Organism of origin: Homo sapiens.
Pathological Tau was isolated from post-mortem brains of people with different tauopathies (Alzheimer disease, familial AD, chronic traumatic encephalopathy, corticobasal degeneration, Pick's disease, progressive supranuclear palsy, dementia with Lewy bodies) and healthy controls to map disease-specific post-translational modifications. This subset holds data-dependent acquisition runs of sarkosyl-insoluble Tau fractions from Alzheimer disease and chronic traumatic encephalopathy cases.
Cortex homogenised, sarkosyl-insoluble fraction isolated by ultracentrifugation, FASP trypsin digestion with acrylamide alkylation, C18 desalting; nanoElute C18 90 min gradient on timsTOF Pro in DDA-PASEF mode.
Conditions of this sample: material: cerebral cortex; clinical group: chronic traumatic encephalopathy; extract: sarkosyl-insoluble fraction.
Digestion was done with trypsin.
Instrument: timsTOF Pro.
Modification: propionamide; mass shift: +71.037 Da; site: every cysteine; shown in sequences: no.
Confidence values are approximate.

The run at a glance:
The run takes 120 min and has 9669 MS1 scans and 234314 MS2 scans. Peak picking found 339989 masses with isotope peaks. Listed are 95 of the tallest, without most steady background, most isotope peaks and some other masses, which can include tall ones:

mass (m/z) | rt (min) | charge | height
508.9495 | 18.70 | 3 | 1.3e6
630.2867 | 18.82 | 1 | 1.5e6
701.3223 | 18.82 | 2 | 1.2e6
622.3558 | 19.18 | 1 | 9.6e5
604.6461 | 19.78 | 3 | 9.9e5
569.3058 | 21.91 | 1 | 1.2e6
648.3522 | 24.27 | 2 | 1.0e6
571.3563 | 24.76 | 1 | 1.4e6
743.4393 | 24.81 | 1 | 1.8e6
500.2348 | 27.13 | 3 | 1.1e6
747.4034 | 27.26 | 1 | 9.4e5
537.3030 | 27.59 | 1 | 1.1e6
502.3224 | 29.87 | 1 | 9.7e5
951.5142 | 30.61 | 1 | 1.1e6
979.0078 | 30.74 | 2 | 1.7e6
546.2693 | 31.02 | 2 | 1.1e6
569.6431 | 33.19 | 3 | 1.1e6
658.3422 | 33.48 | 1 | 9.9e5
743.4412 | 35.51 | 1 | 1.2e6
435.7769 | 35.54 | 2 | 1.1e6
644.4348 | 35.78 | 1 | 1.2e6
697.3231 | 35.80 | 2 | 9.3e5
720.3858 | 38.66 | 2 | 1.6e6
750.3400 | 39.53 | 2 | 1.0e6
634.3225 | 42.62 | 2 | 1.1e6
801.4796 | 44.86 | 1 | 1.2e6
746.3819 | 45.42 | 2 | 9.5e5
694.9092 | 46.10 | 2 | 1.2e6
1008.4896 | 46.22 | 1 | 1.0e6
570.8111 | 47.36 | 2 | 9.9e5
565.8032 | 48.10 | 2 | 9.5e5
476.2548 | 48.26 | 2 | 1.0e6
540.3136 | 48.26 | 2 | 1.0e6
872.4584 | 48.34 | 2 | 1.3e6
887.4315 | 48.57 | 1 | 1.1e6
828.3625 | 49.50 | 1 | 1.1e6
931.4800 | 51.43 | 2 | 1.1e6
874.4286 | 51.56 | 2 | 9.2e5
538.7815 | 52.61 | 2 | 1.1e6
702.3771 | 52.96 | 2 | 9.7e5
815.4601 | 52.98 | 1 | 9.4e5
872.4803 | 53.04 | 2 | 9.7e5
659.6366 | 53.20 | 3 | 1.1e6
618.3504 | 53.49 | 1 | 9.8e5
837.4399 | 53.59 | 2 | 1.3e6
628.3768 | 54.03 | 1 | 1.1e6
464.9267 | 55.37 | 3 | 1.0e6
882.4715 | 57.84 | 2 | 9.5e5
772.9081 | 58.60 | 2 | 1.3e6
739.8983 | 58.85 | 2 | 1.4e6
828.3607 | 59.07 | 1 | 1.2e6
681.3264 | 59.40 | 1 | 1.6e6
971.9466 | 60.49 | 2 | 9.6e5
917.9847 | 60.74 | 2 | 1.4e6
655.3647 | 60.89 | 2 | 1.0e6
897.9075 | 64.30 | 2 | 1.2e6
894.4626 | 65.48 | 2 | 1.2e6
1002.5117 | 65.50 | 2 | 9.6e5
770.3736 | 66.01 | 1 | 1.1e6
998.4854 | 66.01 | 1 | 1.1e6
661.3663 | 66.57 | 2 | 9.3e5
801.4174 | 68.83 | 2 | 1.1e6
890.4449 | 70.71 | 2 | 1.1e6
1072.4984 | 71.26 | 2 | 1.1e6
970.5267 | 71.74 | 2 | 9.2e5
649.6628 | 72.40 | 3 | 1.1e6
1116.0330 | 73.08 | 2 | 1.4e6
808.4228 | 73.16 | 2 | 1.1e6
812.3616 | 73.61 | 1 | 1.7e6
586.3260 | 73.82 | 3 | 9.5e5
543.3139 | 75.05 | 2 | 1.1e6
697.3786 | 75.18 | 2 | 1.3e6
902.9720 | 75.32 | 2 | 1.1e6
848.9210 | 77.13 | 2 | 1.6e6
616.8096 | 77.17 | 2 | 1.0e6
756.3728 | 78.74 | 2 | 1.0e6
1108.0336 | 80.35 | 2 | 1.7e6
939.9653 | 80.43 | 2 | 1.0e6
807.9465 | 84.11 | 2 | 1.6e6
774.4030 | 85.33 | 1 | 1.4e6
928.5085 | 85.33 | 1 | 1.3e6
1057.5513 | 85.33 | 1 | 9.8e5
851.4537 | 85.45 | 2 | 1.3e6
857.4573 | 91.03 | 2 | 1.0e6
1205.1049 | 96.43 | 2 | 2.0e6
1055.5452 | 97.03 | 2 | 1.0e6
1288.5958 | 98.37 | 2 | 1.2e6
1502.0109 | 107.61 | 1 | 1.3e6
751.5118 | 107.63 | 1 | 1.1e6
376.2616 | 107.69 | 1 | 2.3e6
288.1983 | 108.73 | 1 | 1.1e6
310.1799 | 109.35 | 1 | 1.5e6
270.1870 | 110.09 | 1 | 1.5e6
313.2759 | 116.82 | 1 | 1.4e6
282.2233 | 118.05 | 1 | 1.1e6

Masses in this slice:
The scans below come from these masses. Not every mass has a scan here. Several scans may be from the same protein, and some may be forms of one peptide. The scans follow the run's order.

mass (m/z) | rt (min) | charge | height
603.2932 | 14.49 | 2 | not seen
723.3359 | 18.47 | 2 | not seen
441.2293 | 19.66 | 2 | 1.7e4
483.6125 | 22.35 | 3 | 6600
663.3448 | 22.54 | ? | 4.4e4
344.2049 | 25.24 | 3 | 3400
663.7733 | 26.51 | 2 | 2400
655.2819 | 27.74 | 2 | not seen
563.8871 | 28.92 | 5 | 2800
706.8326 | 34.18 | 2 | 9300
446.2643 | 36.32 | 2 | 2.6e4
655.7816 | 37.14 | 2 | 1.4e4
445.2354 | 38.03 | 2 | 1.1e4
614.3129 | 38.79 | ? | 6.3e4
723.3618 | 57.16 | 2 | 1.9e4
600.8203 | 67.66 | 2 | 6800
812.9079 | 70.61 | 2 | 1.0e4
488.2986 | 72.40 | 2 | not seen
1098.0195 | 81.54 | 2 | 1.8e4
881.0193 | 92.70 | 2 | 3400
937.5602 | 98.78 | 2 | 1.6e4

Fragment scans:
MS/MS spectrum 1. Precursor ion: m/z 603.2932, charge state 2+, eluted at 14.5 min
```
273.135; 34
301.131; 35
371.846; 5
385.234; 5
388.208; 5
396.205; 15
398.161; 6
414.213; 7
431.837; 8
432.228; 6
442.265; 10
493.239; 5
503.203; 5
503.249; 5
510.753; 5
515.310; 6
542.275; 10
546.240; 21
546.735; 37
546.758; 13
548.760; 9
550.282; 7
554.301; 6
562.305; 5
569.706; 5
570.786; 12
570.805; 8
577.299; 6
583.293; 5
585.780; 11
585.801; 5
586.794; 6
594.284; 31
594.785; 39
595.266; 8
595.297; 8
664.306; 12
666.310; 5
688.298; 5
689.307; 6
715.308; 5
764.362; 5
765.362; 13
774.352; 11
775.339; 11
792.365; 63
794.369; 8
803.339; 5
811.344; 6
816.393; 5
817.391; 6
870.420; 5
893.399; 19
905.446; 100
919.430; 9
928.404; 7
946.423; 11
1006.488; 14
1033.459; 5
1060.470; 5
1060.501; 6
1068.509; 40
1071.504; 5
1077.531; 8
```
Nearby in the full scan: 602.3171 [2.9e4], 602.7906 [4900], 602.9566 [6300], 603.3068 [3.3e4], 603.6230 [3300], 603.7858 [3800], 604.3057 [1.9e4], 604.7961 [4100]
Peak identities:
- 664.306: y5+
- 792.365: y6+
- 905.446: y7+
- 1068.509: y8+
- 301.131: b2+
- 414.213: b3+
- 542.275: b4+
- 774.352: b6+
- 546.240: y4-NH3+
- 775.339: y6-NH3+
- 396.205: b3-H2O+
- 273.135: a2+
- 594.284: parent-H2O++
- 594.785: parent-NH3++
Assignment: HYIQTMQER
Reliability: firm
Source protein: Rho guanine nucleotide exchange factor 12 (ARHGEF12, Q9NZN5)

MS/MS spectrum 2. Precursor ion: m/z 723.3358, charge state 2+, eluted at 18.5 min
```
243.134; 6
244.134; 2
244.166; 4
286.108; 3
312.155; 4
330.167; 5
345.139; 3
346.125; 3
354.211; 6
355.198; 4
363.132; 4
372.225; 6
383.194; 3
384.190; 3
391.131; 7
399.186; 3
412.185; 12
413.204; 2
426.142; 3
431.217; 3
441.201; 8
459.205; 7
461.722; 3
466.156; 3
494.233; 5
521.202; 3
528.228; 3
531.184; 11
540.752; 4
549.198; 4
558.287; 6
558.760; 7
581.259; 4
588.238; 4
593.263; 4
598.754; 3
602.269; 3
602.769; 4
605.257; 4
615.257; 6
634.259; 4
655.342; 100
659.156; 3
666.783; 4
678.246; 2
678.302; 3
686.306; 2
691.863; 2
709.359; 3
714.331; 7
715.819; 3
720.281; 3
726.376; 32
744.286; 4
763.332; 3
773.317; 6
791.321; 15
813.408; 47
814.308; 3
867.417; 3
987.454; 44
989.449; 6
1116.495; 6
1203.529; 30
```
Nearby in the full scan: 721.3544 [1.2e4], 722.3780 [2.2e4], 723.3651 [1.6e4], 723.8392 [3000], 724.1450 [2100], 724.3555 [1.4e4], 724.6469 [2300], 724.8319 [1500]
Peak identities:
- 244.166: y2+
- 372.225: y3+
- 558.287: y5+
- 655.342: y6+
- 726.376: y7+
- 813.408: y8+
- 987.454: y9+
- 494.233: y9++
- 1116.495: y10+
- 558.760: y10++
- 1203.529: y11+
- 602.269: y11++
- 666.783: y12++
- 243.134: b2+
- 330.167: b3+
- 459.205: b4+
- 720.281: b6+
- 791.321: b7+
- 354.211: y3-H2O+
- 355.198: y3-NH3+
- 709.359: y7-NH3+
- 593.263: y11-H2O++
- 312.155: b3-H2O+
- 441.201: b4-H2O+
- 773.317: b7-H2O+
- 763.332: a7+
- 714.331: parent-H2O++
- 346.125: int(ESE)
- 412.185: int(PGEQ)
Assignment: LESECSAPGEQPK
Reliability: firm
Source protein: Sodium-driven chloride bicarbonate exchanger (SLC4A10, Q6U841) (or a close relative)

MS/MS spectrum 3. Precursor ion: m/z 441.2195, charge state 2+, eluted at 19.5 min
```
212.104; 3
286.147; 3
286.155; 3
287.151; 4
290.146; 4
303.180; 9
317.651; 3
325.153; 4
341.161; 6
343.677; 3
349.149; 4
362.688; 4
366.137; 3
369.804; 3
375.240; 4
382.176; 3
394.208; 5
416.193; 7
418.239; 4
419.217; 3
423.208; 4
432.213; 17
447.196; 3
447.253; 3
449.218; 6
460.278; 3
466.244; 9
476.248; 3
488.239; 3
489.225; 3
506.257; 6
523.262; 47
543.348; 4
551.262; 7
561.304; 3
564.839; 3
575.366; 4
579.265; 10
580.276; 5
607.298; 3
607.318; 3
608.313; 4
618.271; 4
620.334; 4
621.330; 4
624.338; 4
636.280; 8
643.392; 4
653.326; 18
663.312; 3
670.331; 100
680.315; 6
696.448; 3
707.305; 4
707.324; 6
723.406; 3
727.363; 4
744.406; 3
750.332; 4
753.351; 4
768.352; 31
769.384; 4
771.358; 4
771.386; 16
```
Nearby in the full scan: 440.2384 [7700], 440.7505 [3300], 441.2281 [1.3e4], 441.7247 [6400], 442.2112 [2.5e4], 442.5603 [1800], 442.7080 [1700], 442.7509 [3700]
Peak identities:
- 303.180: y3+
- 466.244: y4+
- 523.262: y5+
- 670.331: y6+
- 212.104: b2+
- 416.193: b4+
- 579.265: b5+
- 636.280: b6+
- 707.324: b7+
- 286.155: y3-NH3+
- 449.218: y4-NH3+
- 341.161: b3-H2O+
- 618.271: b6-H2O+
- 551.262: a5+
- 432.213: parent-H2O++
Assignment: QT[Dehydrated]FGYGAR
Reliability: tentative
Source protein: Activator of 90 kDa heat shock protein ATPase homolog 1 (AHSA1, O95433), if the peptide is right

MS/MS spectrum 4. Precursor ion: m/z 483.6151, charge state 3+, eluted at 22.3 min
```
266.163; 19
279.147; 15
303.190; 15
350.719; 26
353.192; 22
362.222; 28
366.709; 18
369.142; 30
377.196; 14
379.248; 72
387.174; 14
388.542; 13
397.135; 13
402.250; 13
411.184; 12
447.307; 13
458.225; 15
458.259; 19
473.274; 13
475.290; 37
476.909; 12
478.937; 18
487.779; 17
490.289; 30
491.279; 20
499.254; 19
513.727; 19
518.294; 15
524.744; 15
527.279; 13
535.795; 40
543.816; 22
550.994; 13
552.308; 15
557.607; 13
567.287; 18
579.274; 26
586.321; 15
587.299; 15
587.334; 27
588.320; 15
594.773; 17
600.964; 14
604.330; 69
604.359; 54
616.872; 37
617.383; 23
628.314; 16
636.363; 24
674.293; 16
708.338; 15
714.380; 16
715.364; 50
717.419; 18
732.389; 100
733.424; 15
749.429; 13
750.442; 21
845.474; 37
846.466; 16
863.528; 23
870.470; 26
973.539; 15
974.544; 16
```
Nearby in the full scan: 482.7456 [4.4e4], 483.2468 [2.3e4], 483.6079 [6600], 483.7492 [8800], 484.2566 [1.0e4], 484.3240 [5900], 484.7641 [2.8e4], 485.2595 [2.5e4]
Peak identities:
- 475.290: y4+
- 604.330: y5+
- 732.389: y6+
- 845.474: y7+
- 973.539: y8+
- 535.795: y9++
- 266.163: b2+
- 379.248: b3+
- 604.359: b5+
- 974.544: b8+
- 487.779: b8++
- 458.259: y4-NH3+
- 586.321: y5-H2O+
- 587.299: y5-NH3+
- 714.380: y6-H2O+
- 715.364: y6-NH3+
- 527.279: y9-NH3++
- 362.222: b3-NH3+
- 587.334: b5-NH3+
- 458.225: int(EQLS)
- 499.254: int(QLQE)
Assignment: KHIPQLQEQLSK
Reliability: firm
Source protein: Rho guanine nucleotide exchange factor 12 (ARHGEF12, Q9NZN5)

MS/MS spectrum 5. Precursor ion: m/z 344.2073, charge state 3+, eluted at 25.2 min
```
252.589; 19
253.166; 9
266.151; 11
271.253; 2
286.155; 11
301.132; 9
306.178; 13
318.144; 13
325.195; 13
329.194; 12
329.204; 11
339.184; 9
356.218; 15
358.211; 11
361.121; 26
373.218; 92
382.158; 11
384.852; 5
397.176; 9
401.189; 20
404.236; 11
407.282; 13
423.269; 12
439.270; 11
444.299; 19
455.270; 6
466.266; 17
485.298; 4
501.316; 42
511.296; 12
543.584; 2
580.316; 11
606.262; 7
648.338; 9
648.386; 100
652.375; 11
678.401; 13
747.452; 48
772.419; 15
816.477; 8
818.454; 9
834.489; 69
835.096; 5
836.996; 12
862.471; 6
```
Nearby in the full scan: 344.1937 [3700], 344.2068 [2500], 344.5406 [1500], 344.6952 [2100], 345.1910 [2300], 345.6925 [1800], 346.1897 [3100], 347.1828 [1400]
Peak identities:
- 373.218: y3+
- 501.316: y4+
- 648.386: y5+
- 747.452: y6+
- 834.489: y7+
- 466.266: y8++
- 816.477: y7-H2O+
- 266.151: b3-H2O+
Assignment: VPSVFKPTR
Reliability: firm
Source protein: Sodium-driven chloride bicarbonate exchanger (SLC4A10, Q6U841) (or a close relative)

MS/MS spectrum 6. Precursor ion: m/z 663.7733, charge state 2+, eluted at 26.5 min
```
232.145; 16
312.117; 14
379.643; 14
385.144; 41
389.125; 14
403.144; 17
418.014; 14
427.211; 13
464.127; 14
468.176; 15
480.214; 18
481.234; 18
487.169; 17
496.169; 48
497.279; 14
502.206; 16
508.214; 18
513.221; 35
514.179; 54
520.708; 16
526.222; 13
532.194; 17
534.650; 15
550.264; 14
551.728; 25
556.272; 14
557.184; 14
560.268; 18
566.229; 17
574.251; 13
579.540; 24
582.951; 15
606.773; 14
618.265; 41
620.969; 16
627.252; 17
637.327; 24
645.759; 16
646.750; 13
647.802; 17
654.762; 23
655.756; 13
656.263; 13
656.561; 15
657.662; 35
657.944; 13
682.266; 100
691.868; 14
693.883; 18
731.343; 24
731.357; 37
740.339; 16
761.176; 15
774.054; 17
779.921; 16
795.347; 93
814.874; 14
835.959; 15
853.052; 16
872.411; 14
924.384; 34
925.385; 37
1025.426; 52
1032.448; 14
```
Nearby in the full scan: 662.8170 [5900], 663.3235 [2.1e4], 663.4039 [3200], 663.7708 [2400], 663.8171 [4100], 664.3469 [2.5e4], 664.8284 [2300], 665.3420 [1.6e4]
Peak identities:
- 232.145: y2+
- 508.214: y4+
- 682.266: y5+
- 795.347: y6+
- 924.384: y7+
- 1025.426: y8+
- 513.221: y8++
- 403.144: b4+
- 532.194: b5+
- 618.265: y5-CH4SO+
- 731.343: y6-CH4SO+
- 514.179: b5-H2O+
- 627.252: b6-H2O+
- 654.762: parent-H2O++
- 925.385: y7+ isotope
Assignment: N[Deamidated]GETELCM[Oxidation]EGR
Reliability: firm
Source protein: Activator of 90 kDa heat shock protein ATPase homolog 1 (AHSA1, O95433)

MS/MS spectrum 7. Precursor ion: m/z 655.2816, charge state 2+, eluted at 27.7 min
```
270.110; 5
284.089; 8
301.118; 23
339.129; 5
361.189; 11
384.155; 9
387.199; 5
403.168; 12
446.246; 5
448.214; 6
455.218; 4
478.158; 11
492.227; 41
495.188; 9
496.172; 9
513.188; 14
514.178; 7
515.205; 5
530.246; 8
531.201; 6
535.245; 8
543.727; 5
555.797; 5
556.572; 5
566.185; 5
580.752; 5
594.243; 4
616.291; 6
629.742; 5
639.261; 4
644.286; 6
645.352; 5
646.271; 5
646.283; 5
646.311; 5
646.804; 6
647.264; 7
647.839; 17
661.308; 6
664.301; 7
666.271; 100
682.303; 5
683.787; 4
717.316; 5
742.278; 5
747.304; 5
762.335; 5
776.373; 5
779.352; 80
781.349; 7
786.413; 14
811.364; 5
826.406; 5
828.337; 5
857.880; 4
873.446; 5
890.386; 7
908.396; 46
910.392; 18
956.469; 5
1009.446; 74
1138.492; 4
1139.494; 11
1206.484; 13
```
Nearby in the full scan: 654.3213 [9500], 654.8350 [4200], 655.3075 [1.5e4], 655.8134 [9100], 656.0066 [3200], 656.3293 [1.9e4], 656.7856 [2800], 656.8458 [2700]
Peak identities:
- 361.189: y3+
- 492.227: y4+
- 666.271: y5+
- 779.352: y6+
- 908.396: y7+
- 1009.446: y8+
- 1138.492: y9+
- 301.118: b3+
- 531.201: b5+
- 644.286: b6+
- 762.335: y6-NH3+
- 890.386: y7-H2O+
- 284.089: b3-NH3+
- 384.155: b4-H2O+
- 513.188: b5-H2O+
- 514.178: b5-NH3+
- 616.291: a6+
- 646.271: parent-H2O++
Assignment: NGETELCMEGR
Reliability: firm
Source protein: Activator of 90 kDa heat shock protein ATPase homolog 1 (AHSA1, O95433)

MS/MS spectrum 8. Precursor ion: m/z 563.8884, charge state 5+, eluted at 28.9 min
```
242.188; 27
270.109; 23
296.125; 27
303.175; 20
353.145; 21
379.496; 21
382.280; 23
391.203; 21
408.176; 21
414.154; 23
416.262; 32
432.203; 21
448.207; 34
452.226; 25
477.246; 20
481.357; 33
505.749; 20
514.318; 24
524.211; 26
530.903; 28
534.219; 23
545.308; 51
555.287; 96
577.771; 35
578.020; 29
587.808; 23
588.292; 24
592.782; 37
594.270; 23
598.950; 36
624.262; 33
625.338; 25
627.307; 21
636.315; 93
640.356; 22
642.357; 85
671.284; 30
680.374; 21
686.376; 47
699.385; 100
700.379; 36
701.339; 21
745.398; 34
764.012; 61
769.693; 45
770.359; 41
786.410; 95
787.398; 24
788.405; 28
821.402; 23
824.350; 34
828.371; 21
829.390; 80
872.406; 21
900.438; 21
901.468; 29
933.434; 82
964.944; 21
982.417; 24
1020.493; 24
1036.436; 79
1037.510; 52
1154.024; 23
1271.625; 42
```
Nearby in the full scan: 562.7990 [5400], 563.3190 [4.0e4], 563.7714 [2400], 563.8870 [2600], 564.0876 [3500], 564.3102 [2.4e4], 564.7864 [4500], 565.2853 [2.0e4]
Peak identities:
- 303.175: y2+
- 416.262: y3+
- 545.308: y4+
- 642.357: y5+
- 699.385: y6+
- 786.410: y7+
- 1037.510: y10+
- 1271.625: y12+
- 636.315: y12++
- 829.390: y16++
- 598.950: y17+++
- 933.434: y18++
- 1154.024: y23++
- 769.693: y23+++
- 242.188: b2+
- 821.402: b17++
- 625.338: y5-NH3+
- 1020.493: y10-NH3+
- 627.307: y12-H2O++
- 270.109: int(PN[Deamidated]G)
Assignment: KIPAVPN[Deamidated]GTAAHGEAEPHGGHSGPELQR
Reliability: tentative
Other contenders: KIPAVPNGTAAHGEAEPHGGHSGPELQR picked at isotope +1 (speculative)
The 1 Da shift has two readings: isotope or deamidation.
Source protein: Sodium-driven chloride bicarbonate exchanger (SLC4A10, Q6U841)

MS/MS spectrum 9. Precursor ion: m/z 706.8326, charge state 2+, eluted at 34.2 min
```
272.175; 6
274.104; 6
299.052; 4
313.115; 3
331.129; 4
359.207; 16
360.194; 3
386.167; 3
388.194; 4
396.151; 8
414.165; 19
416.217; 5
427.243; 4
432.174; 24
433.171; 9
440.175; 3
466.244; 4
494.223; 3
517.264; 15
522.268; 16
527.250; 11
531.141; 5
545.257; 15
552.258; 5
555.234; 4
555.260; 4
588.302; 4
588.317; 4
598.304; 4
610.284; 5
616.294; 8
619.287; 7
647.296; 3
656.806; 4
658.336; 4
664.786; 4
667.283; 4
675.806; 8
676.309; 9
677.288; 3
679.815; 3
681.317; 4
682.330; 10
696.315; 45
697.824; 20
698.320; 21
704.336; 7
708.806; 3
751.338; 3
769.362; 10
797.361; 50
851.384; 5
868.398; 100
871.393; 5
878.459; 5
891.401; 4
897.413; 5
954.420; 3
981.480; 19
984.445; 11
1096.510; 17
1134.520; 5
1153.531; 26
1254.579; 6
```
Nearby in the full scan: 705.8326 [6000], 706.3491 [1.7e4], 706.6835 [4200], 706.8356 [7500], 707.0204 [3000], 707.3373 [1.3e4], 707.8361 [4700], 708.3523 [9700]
Peak identities:
- 272.175: y2+
- 359.207: y3+
- 522.268: y4+
- 696.315: y5+
- 797.361: y6+
- 868.398: y7+
- 981.480: y8+
- 1096.510: y9+
- 1153.531: y10+
- 1254.579: y11+
- 432.174: b5+
- 545.257: b6+
- 616.294: b7+
- 647.296: y12-H2O++
- 414.165: b5-H2O+
- 527.250: b6-H2O+
- 517.264: a6+
- 588.302: a7+
- 697.824: parent-H2O++
- 698.320: parent-NH3++
- 274.104: int(TGD)
Assignment: TGTGDIATCYSPR
Reliability: firm
Source protein: Rho guanine nucleotide exchange factor 12 (ARHGEF12, Q9NZN5)

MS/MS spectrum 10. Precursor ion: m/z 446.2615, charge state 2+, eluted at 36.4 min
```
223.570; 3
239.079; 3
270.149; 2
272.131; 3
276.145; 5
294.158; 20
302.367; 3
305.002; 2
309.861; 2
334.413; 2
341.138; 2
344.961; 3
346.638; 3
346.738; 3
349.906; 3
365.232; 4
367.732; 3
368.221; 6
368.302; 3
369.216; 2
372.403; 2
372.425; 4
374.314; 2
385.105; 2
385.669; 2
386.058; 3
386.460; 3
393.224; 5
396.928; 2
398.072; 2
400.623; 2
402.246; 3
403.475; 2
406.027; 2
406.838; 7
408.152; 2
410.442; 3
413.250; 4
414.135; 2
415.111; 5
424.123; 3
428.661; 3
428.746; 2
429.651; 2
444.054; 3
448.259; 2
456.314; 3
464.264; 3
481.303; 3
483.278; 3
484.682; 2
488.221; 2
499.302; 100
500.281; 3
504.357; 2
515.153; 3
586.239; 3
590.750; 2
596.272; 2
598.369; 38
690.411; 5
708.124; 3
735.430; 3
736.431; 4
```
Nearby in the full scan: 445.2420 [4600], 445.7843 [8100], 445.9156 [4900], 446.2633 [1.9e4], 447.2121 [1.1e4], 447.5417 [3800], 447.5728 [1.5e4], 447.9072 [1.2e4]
Peak identities:
- 402.246: y4+
- 499.302: y5+
- 598.369: y6+
- 735.430: y7+
- 368.221: y7++
- 294.158: b3+
- 393.224: b4+
- 276.145: b3-H2O+
- 365.232: a4+
Assignment: GVHVPLGGR
Reliability: good
Source protein: Sodium-driven chloride bicarbonate exchanger (SLC4A10, Q6U841)

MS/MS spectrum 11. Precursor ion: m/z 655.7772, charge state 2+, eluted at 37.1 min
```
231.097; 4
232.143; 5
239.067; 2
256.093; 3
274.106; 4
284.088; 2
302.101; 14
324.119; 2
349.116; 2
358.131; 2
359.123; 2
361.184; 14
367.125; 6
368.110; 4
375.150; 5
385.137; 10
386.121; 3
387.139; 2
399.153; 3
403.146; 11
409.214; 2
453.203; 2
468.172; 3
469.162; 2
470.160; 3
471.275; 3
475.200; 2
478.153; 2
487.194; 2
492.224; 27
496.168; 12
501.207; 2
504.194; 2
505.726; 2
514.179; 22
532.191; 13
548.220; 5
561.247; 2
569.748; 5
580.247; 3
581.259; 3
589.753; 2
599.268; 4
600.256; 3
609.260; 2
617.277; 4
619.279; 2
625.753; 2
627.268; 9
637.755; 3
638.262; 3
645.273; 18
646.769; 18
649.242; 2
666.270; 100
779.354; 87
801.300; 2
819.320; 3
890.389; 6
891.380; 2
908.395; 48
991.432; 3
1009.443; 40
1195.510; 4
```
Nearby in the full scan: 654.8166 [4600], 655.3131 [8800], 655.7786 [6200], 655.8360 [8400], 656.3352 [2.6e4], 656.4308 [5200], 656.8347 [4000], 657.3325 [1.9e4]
Compared with scan 7, the neutral mass is about 0.99 Da heavier. The peaks in common include scan 7's y3+, y4+, y5+, y6+, y7+ and y8+. Shifted by that mass: scan 7's b3+ to 302.101, b5+ to 532.191, b6+ to 645.273.
Peak identities:
- 232.143: y2+
- 361.184: y3+
- 492.224: y4+
- 666.270: y5+
- 779.354: y6+
- 908.395: y7+
- 1009.443: y8+
- 569.748: y9++
- 1195.510: y10+
- 302.101: b3+
- 403.146: b4+
- 532.191: b5+
- 645.273: b6+
- 819.320: b7+
- 475.200: y4-NH3+
- 649.242: y5-NH3+
- 890.389: y7-H2O+
- 891.380: y7-NH3+
- 991.432: y8-H2O+
- 284.088: b3-H2O+
- 385.137: b4-H2O+
- 386.121: b4-NH3+
- 514.179: b5-H2O+
- 627.268: b6-H2O+
- 274.106: a3+
- 375.150: a4+
- 504.194: a5+
- 617.277: a6+
- 646.769: parent-H2O++
- 231.097: int(ET)
- 548.220: int(ELCM)
Assignment: N[Deamidated]GETELCMEGR
Reliability: firm
Source protein: Activator of 90 kDa heat shock protein ATPase homolog 1 (AHSA1, O95433)

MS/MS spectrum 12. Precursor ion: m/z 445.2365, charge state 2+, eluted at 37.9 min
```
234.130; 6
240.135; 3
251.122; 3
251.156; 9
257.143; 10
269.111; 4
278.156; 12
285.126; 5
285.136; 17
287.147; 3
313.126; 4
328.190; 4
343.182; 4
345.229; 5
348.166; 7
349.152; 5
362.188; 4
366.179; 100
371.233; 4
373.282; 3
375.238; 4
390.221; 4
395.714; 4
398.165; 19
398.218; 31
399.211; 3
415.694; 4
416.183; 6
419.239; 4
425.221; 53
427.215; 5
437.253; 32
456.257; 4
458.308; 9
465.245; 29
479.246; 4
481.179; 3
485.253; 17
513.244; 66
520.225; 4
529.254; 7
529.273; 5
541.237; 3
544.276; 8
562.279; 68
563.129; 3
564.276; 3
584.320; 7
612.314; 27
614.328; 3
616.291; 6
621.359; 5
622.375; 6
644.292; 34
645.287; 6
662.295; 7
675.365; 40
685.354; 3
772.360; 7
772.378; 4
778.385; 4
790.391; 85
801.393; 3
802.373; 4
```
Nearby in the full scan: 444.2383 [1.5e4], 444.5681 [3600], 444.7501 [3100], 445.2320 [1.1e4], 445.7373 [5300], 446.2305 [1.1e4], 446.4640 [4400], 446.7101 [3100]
Peak identities:
- 278.156: y2+
- 425.221: y3+
- 562.279: y4+
- 675.365: y5+
- 790.391: y6+
- 328.190: b3+
- 465.245: b4+
- 612.314: b5+
- 772.378: y6-H2O+
- 437.253: a4+
- 584.320: a5+
- 366.179: int(DLH)
- 398.218: int(LHF)
- 513.244: int(DLHF)
Assignment: VDLHFMK
Reliability: firm
Source protein: Sodium-driven chloride bicarbonate exchanger (SLC4A10, Q6U841) (or a close relative)

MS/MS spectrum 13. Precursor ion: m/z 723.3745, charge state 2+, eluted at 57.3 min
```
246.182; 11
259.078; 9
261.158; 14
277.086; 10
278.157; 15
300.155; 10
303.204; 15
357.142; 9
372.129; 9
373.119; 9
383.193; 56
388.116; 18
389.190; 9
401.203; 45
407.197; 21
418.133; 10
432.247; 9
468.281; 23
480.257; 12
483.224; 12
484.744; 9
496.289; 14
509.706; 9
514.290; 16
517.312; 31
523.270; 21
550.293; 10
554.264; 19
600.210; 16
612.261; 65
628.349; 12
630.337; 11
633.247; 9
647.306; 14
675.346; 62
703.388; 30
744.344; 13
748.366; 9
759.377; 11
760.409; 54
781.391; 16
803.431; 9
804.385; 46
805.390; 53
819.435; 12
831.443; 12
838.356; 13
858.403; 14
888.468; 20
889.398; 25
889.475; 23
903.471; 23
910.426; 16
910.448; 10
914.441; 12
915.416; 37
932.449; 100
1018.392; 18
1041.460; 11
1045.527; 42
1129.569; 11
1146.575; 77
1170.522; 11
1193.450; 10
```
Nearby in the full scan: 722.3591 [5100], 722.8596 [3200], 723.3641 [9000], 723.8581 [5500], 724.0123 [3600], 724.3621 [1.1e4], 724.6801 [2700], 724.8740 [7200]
Peak identities:
- 246.182: y2+
- 303.204: y3+
- 432.247: y4+
- 675.346: y6+
- 804.385: y7+
- 932.449: y8+
- 1045.527: y9+
- 523.270: y9++
- 1146.575: y10+
- 630.337: y11++
- 300.155: b3+
- 401.203: b4+
- 514.290: b5+
- 914.441: y8-H2O+
- 915.416: y8-NH3+
- 1129.569: y10-NH3+
- 383.193: b4-H2O+
Assignment: GEITIQEGWEGVK
Reliability: firm
Source protein: Ras-related protein Rab-39B (RAB39B, Q96DA2)

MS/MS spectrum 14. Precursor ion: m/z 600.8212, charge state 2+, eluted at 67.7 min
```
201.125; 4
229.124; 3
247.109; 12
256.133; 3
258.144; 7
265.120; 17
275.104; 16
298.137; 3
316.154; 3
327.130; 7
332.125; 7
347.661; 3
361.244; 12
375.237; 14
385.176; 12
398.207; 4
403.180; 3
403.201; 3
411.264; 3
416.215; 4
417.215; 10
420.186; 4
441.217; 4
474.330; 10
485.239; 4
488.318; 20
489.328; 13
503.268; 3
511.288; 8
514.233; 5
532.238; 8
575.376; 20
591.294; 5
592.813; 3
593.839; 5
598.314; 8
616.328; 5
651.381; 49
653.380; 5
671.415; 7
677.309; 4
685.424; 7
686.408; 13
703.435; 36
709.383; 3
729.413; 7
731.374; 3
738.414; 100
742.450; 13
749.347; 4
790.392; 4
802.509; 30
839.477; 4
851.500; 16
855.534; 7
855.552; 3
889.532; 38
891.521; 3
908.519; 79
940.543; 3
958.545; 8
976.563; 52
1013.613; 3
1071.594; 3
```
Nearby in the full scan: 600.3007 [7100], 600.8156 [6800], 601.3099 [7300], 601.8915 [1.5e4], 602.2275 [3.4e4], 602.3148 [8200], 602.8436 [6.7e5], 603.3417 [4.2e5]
Peak identities:
- 375.237: y3+
- 488.318: y4+
- 651.381: y5+
- 738.414: y6+
- 851.500: y7+
- 908.519: y8+
- 275.104: b2-H2O+
- 332.125: b3-H2O+
- 532.238: b5-H2O+
- 265.120: a2+
- 201.125: int(LS)
- 258.144: int(GLS)
Assignment: EYGLSYLSLR
Reliability: firm
Source protein: Sodium-driven chloride bicarbonate exchanger (SLC4A10, Q6U841)

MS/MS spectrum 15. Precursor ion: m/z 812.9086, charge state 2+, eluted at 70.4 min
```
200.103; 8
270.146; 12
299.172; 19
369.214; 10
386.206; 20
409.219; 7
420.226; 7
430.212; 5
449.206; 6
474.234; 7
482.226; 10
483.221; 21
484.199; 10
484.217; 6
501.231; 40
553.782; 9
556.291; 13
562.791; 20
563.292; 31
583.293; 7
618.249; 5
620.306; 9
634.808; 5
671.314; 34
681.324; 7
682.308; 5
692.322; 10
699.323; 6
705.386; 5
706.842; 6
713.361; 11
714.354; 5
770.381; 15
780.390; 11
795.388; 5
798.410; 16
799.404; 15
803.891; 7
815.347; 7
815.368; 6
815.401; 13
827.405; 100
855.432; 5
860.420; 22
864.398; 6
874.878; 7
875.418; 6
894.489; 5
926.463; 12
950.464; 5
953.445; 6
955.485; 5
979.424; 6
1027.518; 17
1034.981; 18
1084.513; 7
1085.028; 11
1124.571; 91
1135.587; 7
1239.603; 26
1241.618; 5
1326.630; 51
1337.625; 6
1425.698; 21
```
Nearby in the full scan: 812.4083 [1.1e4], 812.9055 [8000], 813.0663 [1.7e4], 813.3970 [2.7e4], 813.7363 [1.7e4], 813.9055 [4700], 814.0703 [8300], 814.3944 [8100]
Peak identities:
- 409.219: y3+
- 556.291: y4+
- 671.314: y5+
- 770.381: y6+
- 827.405: y7+
- 926.463: y8+
- 1027.518: y9+
- 1124.571: y10+
- 562.791: y10++
- 1239.603: y11+
- 620.306: y11++
- 1326.630: y12+
- 1425.698: y13+
- 713.361: y13++
- 200.103: b2+
- 299.172: b3+
- 386.206: b4+
- 501.231: b5+
- 699.323: b7+
- 798.410: b8+
- 855.432: b9+
- 553.782: y10-H2O++
- 483.221: b5-H2O+
- 484.199: b5-NH3+
- 681.324: b7-H2O+
- 682.308: b7-NH3+
- 780.390: b8-H2O+
- 803.891: parent-H2O++
Assignment: AQVSDPTVGVDFFSR
Reliability: firm
Source protein: Ras-related protein Rab-39B (RAB39B, Q96DA2)

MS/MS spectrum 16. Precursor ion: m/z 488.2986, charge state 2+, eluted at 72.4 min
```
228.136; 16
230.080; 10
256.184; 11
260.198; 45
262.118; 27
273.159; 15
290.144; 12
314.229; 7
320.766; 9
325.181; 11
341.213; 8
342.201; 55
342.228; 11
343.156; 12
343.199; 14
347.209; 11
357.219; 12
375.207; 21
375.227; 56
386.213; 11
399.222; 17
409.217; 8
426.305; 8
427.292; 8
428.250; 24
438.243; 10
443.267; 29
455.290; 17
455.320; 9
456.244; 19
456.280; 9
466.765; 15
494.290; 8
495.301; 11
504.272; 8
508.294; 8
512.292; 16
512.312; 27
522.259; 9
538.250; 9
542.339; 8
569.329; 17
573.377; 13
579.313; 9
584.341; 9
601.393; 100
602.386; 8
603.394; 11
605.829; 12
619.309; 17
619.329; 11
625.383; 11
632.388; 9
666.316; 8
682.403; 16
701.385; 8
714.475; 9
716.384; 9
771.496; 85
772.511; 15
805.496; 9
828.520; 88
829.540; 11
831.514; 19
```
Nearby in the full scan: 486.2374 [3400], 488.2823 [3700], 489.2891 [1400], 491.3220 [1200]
Peak identities:
- 260.198: y2+
- 375.227: y3+
- 601.393: y5+
- 714.475: y6+
- 771.496: y7+
- 828.520: y8+
- 262.118: b3+
- 375.207: b4+
- 716.384: b7+
- 357.219: y3-H2O+
- 347.209: a4+
- 228.136: int(GGL)
- 342.201: int(ILD)
- 455.290: int(LILD)
Assignment: FGGLILDIK
Reliability: firm
Source protein: Sodium-driven chloride bicarbonate exchanger (SLC4A10, Q6U841) (or a close relative)

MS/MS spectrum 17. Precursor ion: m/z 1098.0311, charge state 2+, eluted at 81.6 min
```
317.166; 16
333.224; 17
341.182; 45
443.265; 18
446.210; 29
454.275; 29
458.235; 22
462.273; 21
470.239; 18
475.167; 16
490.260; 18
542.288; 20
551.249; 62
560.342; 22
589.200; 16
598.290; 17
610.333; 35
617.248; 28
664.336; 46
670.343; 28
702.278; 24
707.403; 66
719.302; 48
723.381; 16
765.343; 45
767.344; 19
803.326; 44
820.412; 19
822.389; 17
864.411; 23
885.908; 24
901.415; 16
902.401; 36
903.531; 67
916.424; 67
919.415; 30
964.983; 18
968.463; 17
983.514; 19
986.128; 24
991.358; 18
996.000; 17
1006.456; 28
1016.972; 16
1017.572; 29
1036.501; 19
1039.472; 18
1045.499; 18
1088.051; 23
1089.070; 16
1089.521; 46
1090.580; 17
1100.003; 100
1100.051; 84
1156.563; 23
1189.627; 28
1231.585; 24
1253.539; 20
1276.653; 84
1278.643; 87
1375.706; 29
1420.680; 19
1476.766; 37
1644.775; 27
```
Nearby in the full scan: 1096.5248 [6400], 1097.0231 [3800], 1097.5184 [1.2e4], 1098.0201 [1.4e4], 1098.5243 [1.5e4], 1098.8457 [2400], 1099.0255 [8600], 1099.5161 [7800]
Peak identities:
- 560.342: y5+
- 707.403: y6+
- 903.531: y8+
- 1017.572: y9+
- 1189.627: y11+
- 1276.653: y12+
- 1375.706: y13+
- 1476.766: y14+
- 719.302: b7+
- 919.415: b9+
- 1006.456: b10+
- 443.265: y4-H2O+
- 589.200: b6-NH3+
- 702.278: b7-NH3+
- 803.326: b8-NH3+
- 901.415: b9-H2O+
- 902.401: b9-NH3+
- 1089.521: parent-NH3++
Assignment: DDNGFGLTVSGDNPVFVQSVK
Reliability: good
Source protein: Rho guanine nucleotide exchange factor 12 (ARHGEF12, Q9NZN5)

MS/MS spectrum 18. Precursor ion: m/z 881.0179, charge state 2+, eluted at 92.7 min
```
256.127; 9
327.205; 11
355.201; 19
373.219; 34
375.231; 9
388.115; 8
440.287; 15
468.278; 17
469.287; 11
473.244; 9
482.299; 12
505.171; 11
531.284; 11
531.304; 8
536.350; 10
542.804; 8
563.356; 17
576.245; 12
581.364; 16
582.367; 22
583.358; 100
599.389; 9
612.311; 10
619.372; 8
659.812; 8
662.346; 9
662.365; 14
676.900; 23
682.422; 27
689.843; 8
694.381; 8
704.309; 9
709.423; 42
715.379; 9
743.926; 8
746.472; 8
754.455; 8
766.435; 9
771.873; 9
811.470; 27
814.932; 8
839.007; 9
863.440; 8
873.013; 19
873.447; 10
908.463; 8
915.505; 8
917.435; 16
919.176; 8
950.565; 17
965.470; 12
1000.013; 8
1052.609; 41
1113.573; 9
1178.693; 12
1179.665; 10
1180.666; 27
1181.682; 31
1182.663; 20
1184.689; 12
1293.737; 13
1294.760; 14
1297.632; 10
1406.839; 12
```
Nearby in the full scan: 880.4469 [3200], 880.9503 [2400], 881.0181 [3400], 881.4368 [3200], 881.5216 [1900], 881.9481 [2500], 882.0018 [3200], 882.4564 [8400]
Peak identities:
- 373.219: y3+
- 583.358: y5+
- 682.422: y6+
- 811.470: y7+
- 1052.609: y10+
- 1180.666: y11+
- 1293.737: y12+
- 1406.839: y13+
- 256.127: b3+
- 355.201: b4+
- 468.278: b5+
- 581.364: b6+
- 709.423: b7+
- 766.435: b8+
- 950.565: b10+
- 1178.693: b12+
- 563.356: b6-H2O+
- 327.205: a4+
- 440.287: a5+
Assignment: SPAVLLQGLAEVPIPTR
Reliability: firm
Source protein: Sodium-driven chloride bicarbonate exchanger (SLC4A10, Q6U841)

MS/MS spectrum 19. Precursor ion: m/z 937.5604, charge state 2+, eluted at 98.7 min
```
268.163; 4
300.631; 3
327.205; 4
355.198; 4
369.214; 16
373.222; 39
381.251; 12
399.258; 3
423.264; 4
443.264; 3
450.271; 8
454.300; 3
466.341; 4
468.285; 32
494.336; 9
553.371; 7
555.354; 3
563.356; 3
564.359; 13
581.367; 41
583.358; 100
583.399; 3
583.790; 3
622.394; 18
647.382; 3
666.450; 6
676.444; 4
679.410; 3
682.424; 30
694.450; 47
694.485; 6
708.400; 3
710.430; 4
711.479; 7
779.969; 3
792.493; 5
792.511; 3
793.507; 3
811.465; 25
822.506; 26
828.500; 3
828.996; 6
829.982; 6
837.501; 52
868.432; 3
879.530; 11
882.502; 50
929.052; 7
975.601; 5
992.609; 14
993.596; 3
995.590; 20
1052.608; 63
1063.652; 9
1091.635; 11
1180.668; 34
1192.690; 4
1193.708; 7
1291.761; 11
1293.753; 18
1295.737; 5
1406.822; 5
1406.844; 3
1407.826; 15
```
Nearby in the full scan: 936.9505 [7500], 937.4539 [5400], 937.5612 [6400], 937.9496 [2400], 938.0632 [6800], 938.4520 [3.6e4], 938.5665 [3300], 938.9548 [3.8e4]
Relative to scan 18, the neutral mass is about 113.08 Da heavier. Recurring here: that scan's y3+, y5+, y6+, y7+, y10+, y11+, y12+ and y13+. Shifted by that mass: scan 18's b3+ to 369.214 (b4+ here), b4+ to 468.285 (b5+ here), b5+ to 581.367 (b6+ here), b6+ to 694.450 (b7+ here), b7+ to 822.506 (b8+ here).
Peak identities:
- 373.222: y3+
- 583.358: y5+
- 682.424: y6+
- 811.465: y7+
- 882.502: y8+
- 995.590: y9+
- 1052.608: y10+
- 1180.668: y11+
- 1293.753: y12+
- 647.382: y12++
- 1406.844: y13+
- 837.501: y16++
- 369.214: b4+
- 468.285: b5+
- 581.367: b6+
- 694.450: b7+
- 822.506: b8+
- 879.530: b9+
- 992.609: b10+
- 1063.652: b11+
- 1192.690: b12+
- 1291.761: b13+
- 779.969: y15-H2O++
- 828.500: y16-H2O++
- 828.996: y16-NH3++
- 450.271: b5-H2O+
- 563.356: b6-H2O+
- 676.444: b7-H2O+
- 553.371: a6+
- 666.450: a7+
- 929.052: parent-NH3++
- 268.163: int(PAV)
- 355.198: int(SPAV)
- 381.251: int(PAVL)
- 454.300: int(VLLQ)
- 494.336: int(PAVLL)
- 622.394: int(PAVLLQ)
Assignment: LSPAVLLQGLAEVPIPTR
Reliability: firm
Source protein: Sodium-driven chloride bicarbonate exchanger (SLC4A10, Q6U841)

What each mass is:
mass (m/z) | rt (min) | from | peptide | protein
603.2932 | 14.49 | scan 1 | HYIQTMQER | ARHGEF12
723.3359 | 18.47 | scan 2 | LESECSAPGEQPK | SLC4A10 (or a close relative)
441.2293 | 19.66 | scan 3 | QT[Dehydrated]FGYGAR (uncertain) | AHSA1, if the peptide is right
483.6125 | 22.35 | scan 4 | KHIPQLQEQLSK | ARHGEF12
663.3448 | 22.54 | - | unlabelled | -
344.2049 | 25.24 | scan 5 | VPSVFKPTR | SLC4A10 (or a close relative)
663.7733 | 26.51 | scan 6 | N[Deamidated]GETELCM[Oxidation]EGR | AHSA1
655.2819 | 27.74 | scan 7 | NGETELCMEGR | AHSA1
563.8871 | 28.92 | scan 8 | KIPAVPN[Deamidated]GTAAHGEAEPHGGHSGPELQR (uncertain) | SLC4A10
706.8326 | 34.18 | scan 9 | TGTGDIATCYSPR | ARHGEF12
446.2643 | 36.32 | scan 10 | GVHVPLGGR | SLC4A10
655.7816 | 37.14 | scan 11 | N[Deamidated]GETELCMEGR | AHSA1
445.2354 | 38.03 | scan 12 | VDLHFMK | SLC4A10 (or a close relative)
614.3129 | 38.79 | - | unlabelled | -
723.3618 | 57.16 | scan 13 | GEITIQEGWEGVK | RAB39B
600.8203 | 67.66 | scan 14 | EYGLSYLSLR | SLC4A10
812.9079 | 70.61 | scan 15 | AQVSDPTVGVDFFSR | RAB39B
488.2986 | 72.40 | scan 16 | FGGLILDIK | SLC4A10 (or a close relative)
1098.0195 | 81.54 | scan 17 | DDNGFGLTVSGDNPVFVQSVK | ARHGEF12
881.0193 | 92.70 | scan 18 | SPAVLLQGLAEVPIPTR | SLC4A10
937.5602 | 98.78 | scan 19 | LSPAVLLQGLAEVPIPTR | SLC4A10

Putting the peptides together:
- Scans 1, 4, 9 and 17: 4 peptides of Rho guanine nucleotide exchange factor 12 (ARHGEF12, Q9NZN5). These scans cover residues 78-98, 244-255, 463-471 and 1317-1329 of its 1544 residues.
- Scans 2, 5, 8, 10, 12, 14, 16, 18 and 19: 9 peptides of Sodium-driven chloride bicarbonate exchanger (SLC4A10, Q6U841). These scans cover residues 51-59, 317-323, 352-369, 451-478, 483-491, 585-594, 788-796 and 890-902 of its 1118 residues. 4 of the peptides could also come from a close relative.
- Scans 13 and 15: 2 peptides of Ras-related protein Rab-39B (RAB39B, Q96DA2). These scans cover residues 34-48 and 178-190 of its 213 residues.